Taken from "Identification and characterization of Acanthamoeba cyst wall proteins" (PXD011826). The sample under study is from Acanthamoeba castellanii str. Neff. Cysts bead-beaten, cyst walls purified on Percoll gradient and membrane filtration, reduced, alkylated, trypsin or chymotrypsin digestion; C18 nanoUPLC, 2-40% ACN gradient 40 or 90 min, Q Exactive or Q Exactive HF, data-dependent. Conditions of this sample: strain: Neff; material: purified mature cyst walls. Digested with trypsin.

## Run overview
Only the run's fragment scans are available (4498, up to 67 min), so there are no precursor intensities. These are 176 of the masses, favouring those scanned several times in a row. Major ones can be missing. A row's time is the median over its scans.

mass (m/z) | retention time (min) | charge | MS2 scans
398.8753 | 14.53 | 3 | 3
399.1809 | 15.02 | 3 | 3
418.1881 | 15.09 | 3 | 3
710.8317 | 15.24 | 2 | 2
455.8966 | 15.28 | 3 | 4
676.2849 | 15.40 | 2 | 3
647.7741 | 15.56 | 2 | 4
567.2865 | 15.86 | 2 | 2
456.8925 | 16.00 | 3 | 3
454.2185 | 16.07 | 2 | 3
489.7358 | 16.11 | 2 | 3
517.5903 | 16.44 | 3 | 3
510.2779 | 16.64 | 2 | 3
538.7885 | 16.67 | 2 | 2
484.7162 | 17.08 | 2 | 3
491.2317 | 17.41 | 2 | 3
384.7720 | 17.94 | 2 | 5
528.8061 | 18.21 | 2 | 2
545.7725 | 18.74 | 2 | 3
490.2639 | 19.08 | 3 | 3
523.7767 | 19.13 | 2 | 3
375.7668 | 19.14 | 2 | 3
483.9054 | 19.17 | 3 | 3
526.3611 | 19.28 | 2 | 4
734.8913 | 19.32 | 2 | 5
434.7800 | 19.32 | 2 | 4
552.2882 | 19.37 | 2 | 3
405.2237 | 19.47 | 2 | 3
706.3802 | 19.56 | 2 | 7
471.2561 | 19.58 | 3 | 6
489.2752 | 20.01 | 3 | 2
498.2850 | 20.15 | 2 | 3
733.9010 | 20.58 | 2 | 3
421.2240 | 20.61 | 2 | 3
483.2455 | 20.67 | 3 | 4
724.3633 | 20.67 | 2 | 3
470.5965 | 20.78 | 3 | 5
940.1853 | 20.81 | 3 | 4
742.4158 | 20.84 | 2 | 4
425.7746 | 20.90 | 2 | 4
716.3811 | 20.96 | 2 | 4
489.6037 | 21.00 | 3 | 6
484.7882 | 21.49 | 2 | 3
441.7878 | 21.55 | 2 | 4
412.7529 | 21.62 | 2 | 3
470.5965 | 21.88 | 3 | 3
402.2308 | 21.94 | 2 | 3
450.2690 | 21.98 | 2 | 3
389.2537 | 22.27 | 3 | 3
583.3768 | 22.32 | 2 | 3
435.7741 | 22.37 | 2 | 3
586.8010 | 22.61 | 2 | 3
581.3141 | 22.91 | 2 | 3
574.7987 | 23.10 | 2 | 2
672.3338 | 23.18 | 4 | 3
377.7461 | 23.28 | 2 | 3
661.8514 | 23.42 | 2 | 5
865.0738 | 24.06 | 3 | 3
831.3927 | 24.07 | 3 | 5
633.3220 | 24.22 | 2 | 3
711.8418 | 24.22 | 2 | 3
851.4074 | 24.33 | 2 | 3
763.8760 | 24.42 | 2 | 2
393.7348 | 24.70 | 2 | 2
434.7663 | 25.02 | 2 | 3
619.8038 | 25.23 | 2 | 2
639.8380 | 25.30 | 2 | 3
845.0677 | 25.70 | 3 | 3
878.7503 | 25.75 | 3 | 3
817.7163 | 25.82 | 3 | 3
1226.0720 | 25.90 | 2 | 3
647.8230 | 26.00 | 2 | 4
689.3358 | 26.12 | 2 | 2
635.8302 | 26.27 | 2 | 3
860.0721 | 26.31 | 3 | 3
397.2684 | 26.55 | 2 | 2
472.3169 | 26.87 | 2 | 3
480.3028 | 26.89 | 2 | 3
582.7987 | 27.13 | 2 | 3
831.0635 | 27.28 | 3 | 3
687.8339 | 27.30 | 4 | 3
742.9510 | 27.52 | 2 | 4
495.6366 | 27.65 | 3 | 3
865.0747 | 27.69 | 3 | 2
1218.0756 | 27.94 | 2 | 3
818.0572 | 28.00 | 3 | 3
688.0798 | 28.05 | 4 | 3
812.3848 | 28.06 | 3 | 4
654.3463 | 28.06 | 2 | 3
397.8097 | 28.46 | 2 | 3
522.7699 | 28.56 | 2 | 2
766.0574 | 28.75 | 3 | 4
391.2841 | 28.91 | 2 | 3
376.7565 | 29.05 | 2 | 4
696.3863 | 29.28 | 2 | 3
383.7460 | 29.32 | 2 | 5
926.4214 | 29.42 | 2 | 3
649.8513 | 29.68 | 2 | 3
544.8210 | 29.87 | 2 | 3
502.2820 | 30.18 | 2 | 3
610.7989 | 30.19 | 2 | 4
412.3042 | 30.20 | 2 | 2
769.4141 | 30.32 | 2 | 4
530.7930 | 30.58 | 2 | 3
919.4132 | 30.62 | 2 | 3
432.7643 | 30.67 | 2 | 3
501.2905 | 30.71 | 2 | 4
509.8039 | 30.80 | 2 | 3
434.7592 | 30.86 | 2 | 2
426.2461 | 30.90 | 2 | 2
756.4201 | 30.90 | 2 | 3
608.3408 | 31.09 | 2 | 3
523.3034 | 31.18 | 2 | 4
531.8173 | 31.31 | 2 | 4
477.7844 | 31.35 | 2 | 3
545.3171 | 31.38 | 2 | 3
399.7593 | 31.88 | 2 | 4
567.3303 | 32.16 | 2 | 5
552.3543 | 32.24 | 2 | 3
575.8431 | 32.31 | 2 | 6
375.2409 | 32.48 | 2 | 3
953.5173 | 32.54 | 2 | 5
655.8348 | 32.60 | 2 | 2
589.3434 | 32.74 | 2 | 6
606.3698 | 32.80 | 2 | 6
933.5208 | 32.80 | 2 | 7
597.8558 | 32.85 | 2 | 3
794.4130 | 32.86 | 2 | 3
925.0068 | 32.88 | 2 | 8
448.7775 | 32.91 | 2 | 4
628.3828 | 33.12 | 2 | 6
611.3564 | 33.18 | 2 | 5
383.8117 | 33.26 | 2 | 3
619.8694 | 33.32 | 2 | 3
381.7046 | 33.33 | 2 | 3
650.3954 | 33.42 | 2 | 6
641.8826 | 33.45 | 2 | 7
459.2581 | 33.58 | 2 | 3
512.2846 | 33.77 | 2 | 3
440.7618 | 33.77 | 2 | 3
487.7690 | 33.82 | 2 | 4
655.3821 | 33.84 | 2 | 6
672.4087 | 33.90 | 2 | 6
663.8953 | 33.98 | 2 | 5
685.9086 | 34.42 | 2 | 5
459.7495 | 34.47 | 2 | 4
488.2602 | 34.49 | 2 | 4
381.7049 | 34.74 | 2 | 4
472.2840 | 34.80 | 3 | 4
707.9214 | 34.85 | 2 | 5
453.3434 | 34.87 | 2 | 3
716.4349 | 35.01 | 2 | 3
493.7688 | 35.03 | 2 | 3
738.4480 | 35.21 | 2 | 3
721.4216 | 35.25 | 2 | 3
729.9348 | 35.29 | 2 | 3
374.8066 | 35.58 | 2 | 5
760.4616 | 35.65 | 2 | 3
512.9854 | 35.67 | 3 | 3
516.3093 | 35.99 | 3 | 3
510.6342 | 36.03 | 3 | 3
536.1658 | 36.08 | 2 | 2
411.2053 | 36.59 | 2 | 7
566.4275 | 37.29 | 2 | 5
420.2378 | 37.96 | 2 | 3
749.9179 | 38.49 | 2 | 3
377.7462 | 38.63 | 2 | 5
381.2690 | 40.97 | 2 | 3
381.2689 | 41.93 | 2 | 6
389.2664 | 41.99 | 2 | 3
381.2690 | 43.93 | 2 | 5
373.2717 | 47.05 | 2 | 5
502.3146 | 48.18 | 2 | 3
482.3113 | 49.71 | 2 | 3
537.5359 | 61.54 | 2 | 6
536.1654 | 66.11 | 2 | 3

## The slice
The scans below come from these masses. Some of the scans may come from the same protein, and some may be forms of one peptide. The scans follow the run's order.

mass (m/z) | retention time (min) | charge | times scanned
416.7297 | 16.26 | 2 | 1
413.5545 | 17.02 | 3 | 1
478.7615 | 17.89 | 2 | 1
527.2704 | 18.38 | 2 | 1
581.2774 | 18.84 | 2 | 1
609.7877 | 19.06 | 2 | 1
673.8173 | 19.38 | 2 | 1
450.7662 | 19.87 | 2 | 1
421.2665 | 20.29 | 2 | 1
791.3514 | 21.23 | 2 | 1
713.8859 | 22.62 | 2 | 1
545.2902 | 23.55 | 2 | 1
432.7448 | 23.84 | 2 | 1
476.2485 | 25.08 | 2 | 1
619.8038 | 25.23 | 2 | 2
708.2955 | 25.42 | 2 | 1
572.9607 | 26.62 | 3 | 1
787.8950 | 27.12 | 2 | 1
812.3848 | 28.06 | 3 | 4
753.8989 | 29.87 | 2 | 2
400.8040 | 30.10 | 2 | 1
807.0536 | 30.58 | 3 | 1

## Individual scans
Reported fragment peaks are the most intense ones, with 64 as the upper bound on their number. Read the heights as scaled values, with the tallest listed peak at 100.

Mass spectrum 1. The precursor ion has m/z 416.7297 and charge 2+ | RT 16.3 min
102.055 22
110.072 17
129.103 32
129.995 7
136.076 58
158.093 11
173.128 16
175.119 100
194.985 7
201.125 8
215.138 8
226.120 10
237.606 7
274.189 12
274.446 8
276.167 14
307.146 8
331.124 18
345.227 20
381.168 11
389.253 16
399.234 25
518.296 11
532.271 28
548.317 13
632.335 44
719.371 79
Proposed peptide: LSNEITR (0.99)
Source protein: Cullinassociated and neddylation-dissociated 1, putative (ACA1_141950, L8HBC4)
Identified fragments: 102.055 immonium E, 158.093 y1-NH3, 173.128 a2, 175.119 y1, 201.125 b2, 215.138 internal-IT, 276.167 y2, 331.124 internal-SNE, 389.253 y3, 518.296 y4, 632.335 y5, 719.371 y6

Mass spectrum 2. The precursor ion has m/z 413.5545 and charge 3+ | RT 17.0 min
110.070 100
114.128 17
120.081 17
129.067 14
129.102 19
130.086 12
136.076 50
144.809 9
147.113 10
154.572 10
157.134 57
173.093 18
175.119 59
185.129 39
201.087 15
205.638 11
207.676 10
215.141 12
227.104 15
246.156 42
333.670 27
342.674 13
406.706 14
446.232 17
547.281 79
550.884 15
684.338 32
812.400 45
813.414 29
Proposed peptide: LAEIGAHTAEAR (0.99)
Source protein: ABC transporter, ATPbinding domain containing protein (ACA1_037080, L8H021)
Identified fragments: 110.070 immonium H, 129.067 internal-GA, 157.134 a2, 173.093 internal-TA, 175.119 y1, 185.129 b2, 201.087 internal-AE, 246.156 y2, 333.670 y6-H2O(2+), 342.674 y6(2+), 406.706 y8(2+), 446.232 y4, 547.281 y5, 684.338 y6, 812.400 y8

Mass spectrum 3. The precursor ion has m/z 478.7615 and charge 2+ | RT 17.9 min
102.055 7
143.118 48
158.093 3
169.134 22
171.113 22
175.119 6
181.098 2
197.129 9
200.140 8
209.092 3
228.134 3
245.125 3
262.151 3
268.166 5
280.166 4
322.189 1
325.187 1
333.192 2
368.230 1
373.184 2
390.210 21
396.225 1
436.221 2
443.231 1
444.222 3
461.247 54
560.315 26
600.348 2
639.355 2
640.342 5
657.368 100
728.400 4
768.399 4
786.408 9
Proposed peptide: GLEPVAGASR (0.99)
Source protein: Carbohydrate binding domain cbm49 protein (ACA1_245650, L8GK98)
Identified fragments: 102.055 immonium E, 143.118 a2, 158.093 y1-NH3, 169.134 internal-PV-CO, 171.113 b2, 175.119 y1, 197.129 internal-PV, 228.134 internal-VAG, 245.125 y2-NH3, 262.151 y2, 268.166 internal-PVA, 325.187 internal-PVAG, 333.192 y3, 373.184 y4-NH3, 390.210 y4, 396.225 internal-PVAGA, 444.222 y5-NH3, 461.247 y5, 560.315 y6, 639.355 y7-H2O, 640.342 y7-NH3, 657.368 y7, 768.399 y8-H2O, 786.408 y8

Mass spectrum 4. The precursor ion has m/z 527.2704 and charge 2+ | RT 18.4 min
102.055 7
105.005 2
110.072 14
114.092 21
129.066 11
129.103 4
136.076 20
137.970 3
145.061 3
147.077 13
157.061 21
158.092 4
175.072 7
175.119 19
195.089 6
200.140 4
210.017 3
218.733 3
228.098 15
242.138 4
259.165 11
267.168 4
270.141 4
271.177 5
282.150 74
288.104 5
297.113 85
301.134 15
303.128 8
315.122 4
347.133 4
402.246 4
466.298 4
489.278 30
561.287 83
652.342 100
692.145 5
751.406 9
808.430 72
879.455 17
Proposed peptide: SSAGVYSNIR (0.99)
Source protein: Kazaltype serine protease inhibitor domain containing protein (ACA1_291610, L8HL02)
Identified fragments: 129.066 internal-AG, 136.076 immonium Y, 147.077 a2, 157.061 b2-H2O, 158.092 y1-NH3, 175.072 b2, 175.119 y1, 228.098 b3-H2O, 271.177 y2-NH3, 303.128 b4, 402.246 y3, 489.278 y4, 652.342 y5, 751.406 y6, 808.430 y7

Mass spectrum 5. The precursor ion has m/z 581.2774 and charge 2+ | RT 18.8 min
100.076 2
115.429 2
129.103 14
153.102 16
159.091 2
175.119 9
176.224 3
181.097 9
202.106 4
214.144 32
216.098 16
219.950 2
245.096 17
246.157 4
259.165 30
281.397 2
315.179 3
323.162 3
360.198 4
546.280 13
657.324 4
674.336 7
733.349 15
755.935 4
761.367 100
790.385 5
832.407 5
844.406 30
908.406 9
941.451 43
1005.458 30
Proposed peptide: GVPM(ox)SQWNAR (0.99)
Source protein: Carbohydrate binding domain cbm49 protein (ACA1_245650, L8GK98)
Identified fragments: 129.103 a2, 159.091 immonium W, 175.119 y1, 216.098 internal-SQ, 245.096 internal-PM(ox), 246.157 y2, 360.198 y3, 546.280 y4, 674.336 y5, 761.367 y6, 844.406 y7-CH4SO, 908.406 y7, 1005.458 y8

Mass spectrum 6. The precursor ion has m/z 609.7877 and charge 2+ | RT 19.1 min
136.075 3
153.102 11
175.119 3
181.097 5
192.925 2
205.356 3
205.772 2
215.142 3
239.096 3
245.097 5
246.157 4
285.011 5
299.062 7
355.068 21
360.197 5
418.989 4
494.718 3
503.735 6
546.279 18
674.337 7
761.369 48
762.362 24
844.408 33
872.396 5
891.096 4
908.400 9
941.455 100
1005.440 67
Against scan 5, the neutral mass is about 57.02 Da heavier. Shared peaks include that scan's y1, y2, y3, y4, y5, y6 and y7.
Proposed peptide: GGVPM(ox)SQWNAR (0.99)
Source protein: Carbohydrate binding domain cbm49 protein (ACA1_245650, L8GK98)
Identified fragments: 175.119 y1, 246.157 y2, 360.197 y3, 494.718 y8-NH3(2+), 546.279 y4, 674.337 y5, 761.369 y6, 844.408 y7-CH4SO, 908.400 y7, 941.455 y8-CH4SO

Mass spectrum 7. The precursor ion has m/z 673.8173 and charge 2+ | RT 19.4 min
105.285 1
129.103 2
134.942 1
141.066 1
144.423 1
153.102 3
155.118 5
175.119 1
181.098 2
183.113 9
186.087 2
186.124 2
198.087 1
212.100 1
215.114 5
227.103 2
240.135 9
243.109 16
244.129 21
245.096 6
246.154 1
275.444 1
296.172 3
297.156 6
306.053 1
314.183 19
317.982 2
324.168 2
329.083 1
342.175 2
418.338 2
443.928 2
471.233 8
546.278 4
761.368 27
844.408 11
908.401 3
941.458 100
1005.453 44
Against scan 6, this peptide measures about 128.06 Da heavier. Recurring here: that scan's y1, y2, y4, y6 and y7.
Proposed peptide: GAGGVPM(ox)SQWNAR (0.99)
Source protein: Carbohydrate binding domain cbm49 protein (ACA1_245650, L8GK98)
Identified fragments: 175.119 y1, 186.087 b3, 215.114 a4, 243.109 b4, 246.154 y2, 314.183 a5, 324.168 b5-H2O, 342.175 b5, 546.278 y4, 761.368 y6, 844.408 y7-CH4SO, 908.401 y7, 941.458 y8-CH4SO, 1005.453 y8

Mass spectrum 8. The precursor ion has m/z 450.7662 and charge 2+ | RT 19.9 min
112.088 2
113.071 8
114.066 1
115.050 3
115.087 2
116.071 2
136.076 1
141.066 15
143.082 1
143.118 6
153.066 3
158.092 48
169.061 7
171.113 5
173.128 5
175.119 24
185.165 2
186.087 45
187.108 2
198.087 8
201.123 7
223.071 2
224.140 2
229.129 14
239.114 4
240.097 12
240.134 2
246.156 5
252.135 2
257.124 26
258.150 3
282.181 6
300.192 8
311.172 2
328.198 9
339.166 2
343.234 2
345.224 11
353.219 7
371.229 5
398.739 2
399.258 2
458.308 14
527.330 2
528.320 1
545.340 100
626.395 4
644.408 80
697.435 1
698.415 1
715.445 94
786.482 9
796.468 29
Proposed peptide: NAAVSIVAR (0.99)
Source protein: Carbohydrate binding domain cbm49 protein (ACA1_245650, L8GK98)
Identified fragments: 112.088 immonium R-NH3, 115.087 internal-AA-CO, 143.082 internal-AA, 143.118 internal-AV-CO, 158.092 a2, 169.061 b2-NH3, 171.113 internal-AV, 173.128 internal-SI-CO, 175.119 y1, 186.087 b2, 187.108 internal-VS, 201.123 internal-SI, 229.129 a3, 239.114 b3-H2O, 240.097 b3-NH3, 246.156 y2, 257.124 b3, 282.181 internal-VSI-H2O, 300.192 internal-VSI, 328.198 y3-NH3, 339.166 b4-NH3, 345.224 y3, 371.229 internal-AVSI, 399.258 internal-VSIV, 458.308 y4, 527.330 y5-H2O, 545.340 y5, 626.395 y6-H2O, 644.408 y6, 697.435 y7-H2O, 698.415 y7-NH3, 715.445 y7, 786.482 y8

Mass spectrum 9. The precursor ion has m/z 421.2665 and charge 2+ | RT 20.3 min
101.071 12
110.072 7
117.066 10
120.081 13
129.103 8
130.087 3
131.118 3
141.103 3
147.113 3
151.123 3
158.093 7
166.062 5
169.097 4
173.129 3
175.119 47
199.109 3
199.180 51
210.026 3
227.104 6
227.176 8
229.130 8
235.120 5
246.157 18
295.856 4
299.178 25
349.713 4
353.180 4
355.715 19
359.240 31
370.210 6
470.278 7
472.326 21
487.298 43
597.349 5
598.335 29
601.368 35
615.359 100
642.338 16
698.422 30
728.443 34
Proposed peptide: LLQQIAR (0.50) or LLQQLAR (0.50)
Source protein: Eukaryotic translation initiation factor 3 subunit A (ACA1_218600, L8GSV9)
Identified fragments for the leading candidate: 101.071 immonium Q, 158.093 y1-NH3, 175.119 y1, 199.180 a2, 227.176 b2, 229.130 y2-NH3, 246.157 y2, 359.240 y3, 370.210 internal-LQQ, 470.278 y4-NH3, 487.298 y4, 598.335 y5-NH3, 615.359 y5, 728.443 y6

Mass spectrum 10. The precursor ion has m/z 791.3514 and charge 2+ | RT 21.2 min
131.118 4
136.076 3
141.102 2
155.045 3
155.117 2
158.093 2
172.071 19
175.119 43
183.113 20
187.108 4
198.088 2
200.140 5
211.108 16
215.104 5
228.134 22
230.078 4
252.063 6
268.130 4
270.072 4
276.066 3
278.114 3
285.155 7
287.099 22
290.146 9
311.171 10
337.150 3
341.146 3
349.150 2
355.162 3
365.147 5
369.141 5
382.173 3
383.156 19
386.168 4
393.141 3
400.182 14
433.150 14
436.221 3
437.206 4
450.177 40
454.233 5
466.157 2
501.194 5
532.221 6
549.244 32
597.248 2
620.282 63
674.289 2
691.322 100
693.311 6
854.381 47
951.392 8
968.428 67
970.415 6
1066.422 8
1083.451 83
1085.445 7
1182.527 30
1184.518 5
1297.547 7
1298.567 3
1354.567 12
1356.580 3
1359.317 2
Proposed peptide: LNGDVDNYAAVC(cam)DR (0.75)
Identified fragments: 136.076 immonium Y, 158.093 y1-NH3, 172.071 internal-NG, 175.119 y1, 187.108 internal-DV-CO, 200.140 a2, 211.108 b2-NH3, 215.104 internal-DV, 228.134 b2, 230.078 internal-DN, 268.130 b3-NH3, 276.066 internal-C(cam)D, 278.114 internal-NY, 285.155 b3, 287.099 internal-NGD, 290.146 y2, 349.150 internal-NYA, 382.173 b4-H2O, 383.156 b4-NH3, 386.168 internal-NGDV, 393.141 internal-DNY, 400.182 b4, 433.150 y3-NH3, 450.177 y3, 532.221 y4-NH3, 549.244 y4, 597.248 b6-NH3, 620.282 y5, 674.289 y6-NH3, 691.322 y6, 854.381 y7, 951.392 y8-NH3, 968.428 y8, 1066.422 y9-NH3, 1083.451 y9, 1182.527 y10, 1297.547 y11, 1354.567 y12

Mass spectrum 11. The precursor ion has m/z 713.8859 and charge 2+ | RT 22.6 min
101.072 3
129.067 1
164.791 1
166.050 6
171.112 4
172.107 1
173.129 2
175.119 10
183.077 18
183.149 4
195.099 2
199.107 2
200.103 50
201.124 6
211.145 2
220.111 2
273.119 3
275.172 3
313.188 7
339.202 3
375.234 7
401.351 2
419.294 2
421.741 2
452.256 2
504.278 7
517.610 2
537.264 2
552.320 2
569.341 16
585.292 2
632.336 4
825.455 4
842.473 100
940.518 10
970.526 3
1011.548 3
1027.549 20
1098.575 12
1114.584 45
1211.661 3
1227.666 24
Proposed peptide: AQLSGQPLQESIR (0.99)
Source protein: HAM1-like N-terminal domain-containing protein (ACA1_113500, L8H497)
Identified fragments: 101.072 immonium Q, 172.107 a2, 173.129 internal-LS-CO, 175.119 y1, 183.077 b2-NH3, 183.149 internal-PL-CO, 200.103 b2, 201.124 internal-LS, 211.145 internal-PL, 273.119 internal-SGQ, 313.188 b3, 339.202 internal-QPL, 375.234 y3, 421.741 y7(2+), 504.278 y4, 585.292 b6, 632.336 y5, 825.455 y7-NH3, 842.473 y7, 970.526 y8, 1027.549 y9, 1114.584 y10, 1227.666 y11

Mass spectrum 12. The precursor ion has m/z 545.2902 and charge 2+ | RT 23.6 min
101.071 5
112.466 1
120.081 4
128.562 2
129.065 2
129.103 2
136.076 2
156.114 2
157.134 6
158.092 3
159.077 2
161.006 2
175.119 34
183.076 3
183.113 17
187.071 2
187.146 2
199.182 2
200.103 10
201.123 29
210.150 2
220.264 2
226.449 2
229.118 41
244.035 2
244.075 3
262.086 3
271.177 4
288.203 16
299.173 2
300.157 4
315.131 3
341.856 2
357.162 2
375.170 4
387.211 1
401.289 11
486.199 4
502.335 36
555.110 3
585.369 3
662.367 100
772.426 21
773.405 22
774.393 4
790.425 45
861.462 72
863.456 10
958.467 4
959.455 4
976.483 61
Proposed peptide: LDAQC(cam)TLLR (0.99)
Source protein: Uncharacterized protein (ACA1_234780, L8H177)
Identified fragments: 101.071 immonium Q, 158.092 y1-NH3, 159.077 internal-DA-CO, 175.119 y1, 187.071 internal-DA, 200.103 internal-AQ, 201.123 a2, 229.118 b2, 244.075 internal-C(cam)T-H2O, 262.086 internal-C(cam)T, 271.177 y2-NH3, 288.203 y2, 300.157 b3, 315.131 internal-DAQ, 357.162 internal-C(cam)TL-H2O, 375.170 internal-C(cam)TL, 401.289 y3, 502.335 y4, 662.367 y5, 773.405 y6-NH3, 790.425 y6, 861.462 y7, 959.455 y8-NH3, 976.483 y8

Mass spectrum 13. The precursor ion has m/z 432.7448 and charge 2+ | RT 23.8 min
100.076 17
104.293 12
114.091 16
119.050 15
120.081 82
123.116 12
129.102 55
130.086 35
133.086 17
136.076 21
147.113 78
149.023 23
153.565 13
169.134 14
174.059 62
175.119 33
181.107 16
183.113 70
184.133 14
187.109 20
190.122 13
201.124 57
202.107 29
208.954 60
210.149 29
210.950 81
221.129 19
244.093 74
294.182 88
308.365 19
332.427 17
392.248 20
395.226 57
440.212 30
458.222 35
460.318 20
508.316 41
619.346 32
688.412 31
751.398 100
Proposed peptide: LDQLTFK (0.99)
Source protein: Legumelike lectin family protein (ACA1_145760, L8GDX5)
Identified fragments: 120.081 immonium F, 129.102 y1-H2O, 130.086 y1-NH3, 147.113 y1, 201.124 a2, 294.182 y2, 395.226 y3, 458.222 internal-DQLT, 508.316 y4, 619.346 y5-NH3, 751.398 y6

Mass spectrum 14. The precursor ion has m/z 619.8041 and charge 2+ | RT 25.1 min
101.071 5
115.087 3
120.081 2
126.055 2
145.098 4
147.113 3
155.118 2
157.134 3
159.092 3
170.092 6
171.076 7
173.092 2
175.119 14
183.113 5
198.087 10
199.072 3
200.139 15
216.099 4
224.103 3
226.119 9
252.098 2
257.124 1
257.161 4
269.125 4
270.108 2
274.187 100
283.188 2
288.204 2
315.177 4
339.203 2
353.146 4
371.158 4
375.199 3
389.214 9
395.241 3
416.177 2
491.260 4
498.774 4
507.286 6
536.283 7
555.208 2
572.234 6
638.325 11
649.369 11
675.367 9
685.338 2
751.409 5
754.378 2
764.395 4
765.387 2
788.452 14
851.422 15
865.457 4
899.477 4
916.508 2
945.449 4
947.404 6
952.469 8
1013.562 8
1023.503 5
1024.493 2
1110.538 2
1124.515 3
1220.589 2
Proposed peptide: QSATSDLFN(deam)VR (0.99)
Source protein: Carbohydrate binding domain cbm49 protein (ACA1_245650, L8GK98)
Identified fragments: 101.071 a1, 120.081 immonium F, 145.098 internal-AT-CO, 173.092 internal-AT, 175.119 y1, 198.087 b2-H2O, 199.072 b2-NH3, 216.099 b2, 257.161 y2-NH3, 269.125 b3-H2O, 270.108 b3-NH3, 274.187 y2, 371.158 b4-NH3, 389.214 y3, 536.283 y4, 572.234 b6-H2O, 649.369 y5, 764.395 y6, 851.422 y7, 947.404 b9-H2O, 952.469 y8, 1023.503 y9, 1110.538 y10

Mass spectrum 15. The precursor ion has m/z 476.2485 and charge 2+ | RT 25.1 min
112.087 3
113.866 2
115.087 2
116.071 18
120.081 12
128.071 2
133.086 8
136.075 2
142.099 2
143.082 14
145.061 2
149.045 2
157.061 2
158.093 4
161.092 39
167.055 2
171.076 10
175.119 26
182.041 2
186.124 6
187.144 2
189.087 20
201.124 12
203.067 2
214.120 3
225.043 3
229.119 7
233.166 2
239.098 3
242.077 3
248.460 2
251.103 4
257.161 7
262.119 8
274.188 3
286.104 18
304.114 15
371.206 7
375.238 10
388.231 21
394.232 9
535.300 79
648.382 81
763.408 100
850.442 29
Proposed peptide: TSDLFNVR (0.99)
Source protein: Carbohydrate binding domain cbm49 protein (ACA1_245650, L8GK98)
Identified fragments: 112.087 immonium R-NH3, 120.081 immonium F, 158.093 y1-NH3, 161.092 a2, 171.076 b2-H2O, 175.119 y1, 186.124 internal-NV-CO, 189.087 b2, 201.124 internal-DL-CO, 203.067 internal-SD, 214.120 internal-NV, 229.119 internal-DL, 257.161 y2-NH3, 262.119 internal-FN, 274.188 y2, 286.104 b3-H2O, 304.114 b3, 371.206 y3-NH3, 388.231 y3, 535.300 y4, 648.382 y5, 763.408 y6, 850.442 y7

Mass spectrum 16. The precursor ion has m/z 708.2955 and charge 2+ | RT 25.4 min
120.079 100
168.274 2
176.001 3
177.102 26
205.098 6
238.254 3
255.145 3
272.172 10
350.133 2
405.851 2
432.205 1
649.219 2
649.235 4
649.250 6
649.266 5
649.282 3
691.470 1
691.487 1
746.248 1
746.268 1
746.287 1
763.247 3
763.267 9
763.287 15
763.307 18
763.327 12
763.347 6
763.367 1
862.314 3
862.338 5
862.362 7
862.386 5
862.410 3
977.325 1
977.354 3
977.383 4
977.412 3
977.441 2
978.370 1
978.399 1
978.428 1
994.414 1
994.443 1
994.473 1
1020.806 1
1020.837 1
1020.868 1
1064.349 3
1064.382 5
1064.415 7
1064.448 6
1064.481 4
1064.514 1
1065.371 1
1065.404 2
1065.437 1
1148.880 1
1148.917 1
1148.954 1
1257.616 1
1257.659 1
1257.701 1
Proposed peptide: GFFSDVNGC(cam)C(cam)PR (0.99)
Source protein: Uncharacterized protein (ACA1_074730, L8HHH3)
Identified fragments: 120.079 immonium F, 177.102 a2, 205.098 b2, 255.145 y2-NH3, 272.172 y2, 350.133 internal-FSD, 432.205 y3, 649.250 y5, 746.268 y6-NH3, 763.307 y6, 862.362 y7, 977.383 y8, 1064.415 y9

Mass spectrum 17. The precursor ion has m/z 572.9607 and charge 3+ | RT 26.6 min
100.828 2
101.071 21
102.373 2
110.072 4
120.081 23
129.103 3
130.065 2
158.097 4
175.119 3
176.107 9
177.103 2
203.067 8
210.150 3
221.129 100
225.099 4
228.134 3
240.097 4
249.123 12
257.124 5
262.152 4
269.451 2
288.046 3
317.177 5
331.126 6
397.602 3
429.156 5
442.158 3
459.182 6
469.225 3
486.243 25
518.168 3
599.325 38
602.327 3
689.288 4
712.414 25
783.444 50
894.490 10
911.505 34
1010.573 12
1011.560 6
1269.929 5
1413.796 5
Proposed peptide: TFSDQQVQAIISHSR (0.99)
Source protein: Uncharacterized protein (ACA1_234780, L8H177)
Identified fragments: 101.071 immonium Q, 110.072 immonium H, 120.081 immonium F, 175.119 y1, 203.067 internal-SD, 221.129 a2, 225.099 internal-SH, 228.134 internal-QV, 249.123 b2, 257.124 internal-QQ, 262.152 y2, 331.126 internal-SDQ, 459.182 internal-SDQQ, 486.243 y4, 599.325 y5, 689.288 b6-H2O, 712.414 y6, 783.444 y7, 894.490 y8-NH3, 911.505 y8, 1010.573 y9

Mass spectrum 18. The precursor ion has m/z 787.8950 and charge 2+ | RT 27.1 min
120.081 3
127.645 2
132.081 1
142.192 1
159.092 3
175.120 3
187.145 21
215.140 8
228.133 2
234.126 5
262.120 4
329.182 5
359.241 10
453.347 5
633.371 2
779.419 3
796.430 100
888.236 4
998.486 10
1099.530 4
Proposed peptide: TLNFTSDPAGPDALR (0.98)
Source protein: Eukaryotic translation initiation factor 3 subunit A (ACA1_218600, L8GSV9)
Identified fragments: 120.081 immonium F, 175.120 y1, 187.145 a2, 215.140 b2, 228.133 internal-LN, 234.126 internal-NF-CO, 262.120 internal-NF, 329.182 b3, 359.241 y3, 779.419 y8-NH3, 796.430 y8, 998.486 y10, 1099.530 y11

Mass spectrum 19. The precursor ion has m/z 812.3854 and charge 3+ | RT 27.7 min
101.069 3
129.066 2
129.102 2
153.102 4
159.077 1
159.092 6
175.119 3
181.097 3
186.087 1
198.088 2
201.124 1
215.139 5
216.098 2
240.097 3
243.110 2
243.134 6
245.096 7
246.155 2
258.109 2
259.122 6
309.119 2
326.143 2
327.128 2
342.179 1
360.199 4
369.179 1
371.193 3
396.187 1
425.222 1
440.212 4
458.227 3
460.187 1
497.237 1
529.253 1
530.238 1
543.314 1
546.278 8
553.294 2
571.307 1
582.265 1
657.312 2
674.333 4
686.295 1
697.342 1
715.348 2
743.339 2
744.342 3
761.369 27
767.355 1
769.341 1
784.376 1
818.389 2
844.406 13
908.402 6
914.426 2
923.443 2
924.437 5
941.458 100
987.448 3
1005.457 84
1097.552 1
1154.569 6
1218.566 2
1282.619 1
Proposed peptide: IEQSLGSAWN(deam)GAGGVPM(ox)SQWNAR via the M+2 peak (0.55) or IEQSLGSAWNGAGGVPM(ox)SQWNAR via the M+3 peak (0.35)
Source protein: Carbohydrate binding domain cbm49 protein (ACA1_245650, L8GK98)
Identified fragments for the leading candidate: 101.069 immonium Q, 129.066 internal-GA, 159.077 internal-SA, 159.092 immonium W, 175.119 y1, 186.087 internal-NA, 198.088 internal-QS-H2O, 201.124 internal-SL, 215.139 a2, 216.098 internal-QS, 240.097 internal-EQ-H2O, 243.110 internal-GAGG, 243.134 b2, 245.096 internal-PM(ox), 246.155 y2, 258.109 internal-EQ, 360.199 y3, 371.193 b3, 440.212 b4-H2O, 458.227 b4, 460.187 internal-PM(ox)SQ, 529.253 y4-NH3, 543.314 a5, 546.278 y4, 553.294 b5-H2O, 571.307 b5, 657.312 y5-NH3, 674.333 y5, 744.342 y6-NH3, 761.369 y6, 844.406 y7-CH4SO, 908.402 y7, 941.458 y8-CH4SO, 987.448 y8-H2O, 1005.457 y8, 1097.552 y10-CH4SO, 1154.569 y11-CH4SO, 1218.566 y11

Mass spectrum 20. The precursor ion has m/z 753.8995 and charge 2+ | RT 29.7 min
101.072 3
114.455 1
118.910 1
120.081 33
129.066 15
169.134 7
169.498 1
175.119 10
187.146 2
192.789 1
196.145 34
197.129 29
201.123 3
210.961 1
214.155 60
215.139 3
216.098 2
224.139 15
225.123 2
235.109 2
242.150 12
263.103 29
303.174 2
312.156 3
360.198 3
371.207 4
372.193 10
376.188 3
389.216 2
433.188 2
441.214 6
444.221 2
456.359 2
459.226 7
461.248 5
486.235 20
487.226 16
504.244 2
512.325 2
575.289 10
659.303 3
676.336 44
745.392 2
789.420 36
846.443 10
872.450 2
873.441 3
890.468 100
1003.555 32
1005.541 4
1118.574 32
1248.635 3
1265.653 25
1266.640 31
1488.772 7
Proposed peptide: QIFDITITNTGQR (0.99)
Source protein: Carbohydrate binding domain cbm49 protein (ACA1_245650, L8GK98)
Identified fragments: 101.072 a1, 120.081 immonium F, 175.119 y1, 187.146 internal-IT-CO, 197.129 internal-IT-H2O, 214.155 a2, 215.139 internal-IT, 216.098 internal-TN, 224.139 b2-H2O, 225.123 b2-NH3, 235.109 internal-FD-CO, 242.150 b2, 263.103 internal-FD, 303.174 y2, 360.198 y3, 371.207 b3-H2O, 372.193 b3-NH3, 376.188 internal-IFD, 389.216 b3, 444.221 y4-NH3, 461.248 y4, 486.235 b4-H2O, 504.244 b4, 575.289 y5, 676.336 y6, 745.392 precursor-NH3(2+), 789.420 y7, 872.450 y8-H2O, 873.441 y8-NH3, 890.468 y8, 1003.555 y9, 1118.574 y10, 1265.653 y11

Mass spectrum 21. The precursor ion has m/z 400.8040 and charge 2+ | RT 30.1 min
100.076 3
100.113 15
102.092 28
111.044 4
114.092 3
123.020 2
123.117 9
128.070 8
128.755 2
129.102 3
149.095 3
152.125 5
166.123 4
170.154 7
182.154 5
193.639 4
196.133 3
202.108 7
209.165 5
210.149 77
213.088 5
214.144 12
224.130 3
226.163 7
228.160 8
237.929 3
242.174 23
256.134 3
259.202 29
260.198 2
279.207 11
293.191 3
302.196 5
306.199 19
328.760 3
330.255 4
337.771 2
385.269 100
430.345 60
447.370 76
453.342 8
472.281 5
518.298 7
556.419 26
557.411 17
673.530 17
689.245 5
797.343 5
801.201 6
Proposed peptide: none found

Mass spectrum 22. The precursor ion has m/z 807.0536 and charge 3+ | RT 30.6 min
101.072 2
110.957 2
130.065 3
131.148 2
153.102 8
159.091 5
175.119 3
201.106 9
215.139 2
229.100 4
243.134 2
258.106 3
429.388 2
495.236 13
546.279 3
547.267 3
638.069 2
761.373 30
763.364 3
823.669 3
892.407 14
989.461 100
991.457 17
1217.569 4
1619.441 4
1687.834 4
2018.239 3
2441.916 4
Proposed peptide: IEQSLGSAWN(deam)GAGGVPMSQWNAR via the M+2 peak (0.65) or IEQSLGSAWNGAGGVPMSQWNAR via the M+3 peak (0.20)
Source protein: Carbohydrate binding domain cbm49 protein (ACA1_245650, L8GK98)
Identified fragments for the leading candidate: 101.072 immonium Q, 159.091 immonium W, 175.119 y1, 201.106 internal-PM-CO, 215.139 a2, 229.100 internal-PM, 243.134 b2, 258.106 internal-EQ, 495.236 y8(2+), 546.279 y4, 761.373 y6, 892.407 y7, 989.461 y8

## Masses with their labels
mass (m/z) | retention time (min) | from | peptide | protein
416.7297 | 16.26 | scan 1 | LSNEITR | Cullinassociated and neddylation-dissociated 1, putative (L8HBC4)
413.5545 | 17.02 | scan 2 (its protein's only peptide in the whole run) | LAEIGAHTAEAR | ABC transporter, ATPbinding domain containing protein (L8H021) (rests on one peptide)
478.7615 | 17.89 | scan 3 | GLEPVAGASR | Carbohydrate binding domain cbm49 protein (L8GK98)
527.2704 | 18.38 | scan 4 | SSAGVYSNIR | Kazaltype serine protease inhibitor domain containing protein (L8HL02)
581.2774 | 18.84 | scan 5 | GVPM(ox)SQWNAR | Carbohydrate binding domain cbm49 protein (L8GK98)
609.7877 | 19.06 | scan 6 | GGVPM(ox)SQWNAR | Carbohydrate binding domain cbm49 protein (L8GK98)
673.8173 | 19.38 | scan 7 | GAGGVPM(ox)SQWNAR | Carbohydrate binding domain cbm49 protein (L8GK98)
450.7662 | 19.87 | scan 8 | NAAVSIVAR | Carbohydrate binding domain cbm49 protein (L8GK98)
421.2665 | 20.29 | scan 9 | LLQQIAR (I or L uncertain) | Eukaryotic translation initiation factor 3 subunit A (L8GSV9)
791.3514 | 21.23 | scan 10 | LNGDVDNYAAVC(cam)DR (uncertain) | -
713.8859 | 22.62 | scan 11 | AQLSGQPLQESIR | HAM1-like N-terminal domain-containing protein (L8H497)
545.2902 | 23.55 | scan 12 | LDAQC(cam)TLLR | Uncharacterized protein (L8H177)
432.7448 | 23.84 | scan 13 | LDQLTFK | Legumelike lectin family protein (L8GDX5)
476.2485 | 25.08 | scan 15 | TSDLFNVR | Carbohydrate binding domain cbm49 protein (L8GK98)
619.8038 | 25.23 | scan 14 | QSATSDLFN(deam)VR | Carbohydrate binding domain cbm49 protein (L8GK98)
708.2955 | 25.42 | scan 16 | GFFSDVNGC(cam)C(cam)PR | Uncharacterized protein (L8HHH3)
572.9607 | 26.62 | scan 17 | TFSDQQVQAIISHSR | Uncharacterized protein (L8H177)
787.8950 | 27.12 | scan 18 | TLNFTSDPAGPDALR | Eukaryotic translation initiation factor 3 subunit A (L8GSV9)
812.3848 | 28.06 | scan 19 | IEQSLGSAWN(deam)GAGGVPM(ox)SQWNAR via the M+2 peak (uncertain) | Carbohydrate binding domain cbm49 protein (L8GK98)
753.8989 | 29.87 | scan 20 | QIFDITITNTGQR | Carbohydrate binding domain cbm49 protein (L8GK98)
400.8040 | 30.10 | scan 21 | not assigned | -
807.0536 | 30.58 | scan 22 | IEQSLGSAWN(deam)GAGGVPMSQWNAR via the M+2 peak (uncertain) | Carbohydrate binding domain cbm49 protein (L8GK98)

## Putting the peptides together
- Scans 3, 5, 6, 7, 8, 14, 15, 19, 20 and 22: 9 peptides of Carbohydrate binding domain cbm49 protein (ACA1_245650, L8GK98). These scans cover residues 27-49, 77-86, 235-245, 319-327 and 344-356 of its 431 residues.
- Scans 9 and 18: 2 peptides of Eukaryotic translation initiation factor 3 subunit A (ACA1_218600, L8GSV9). These scans cover residues 436-442 and 487-501 of its 1062 residues.
- Scans 12 and 17: 2 peptides of Uncharacterized protein (ACA1_234780, L8H177). These scans cover residues 20-34 and 150-158 of its 227 residues.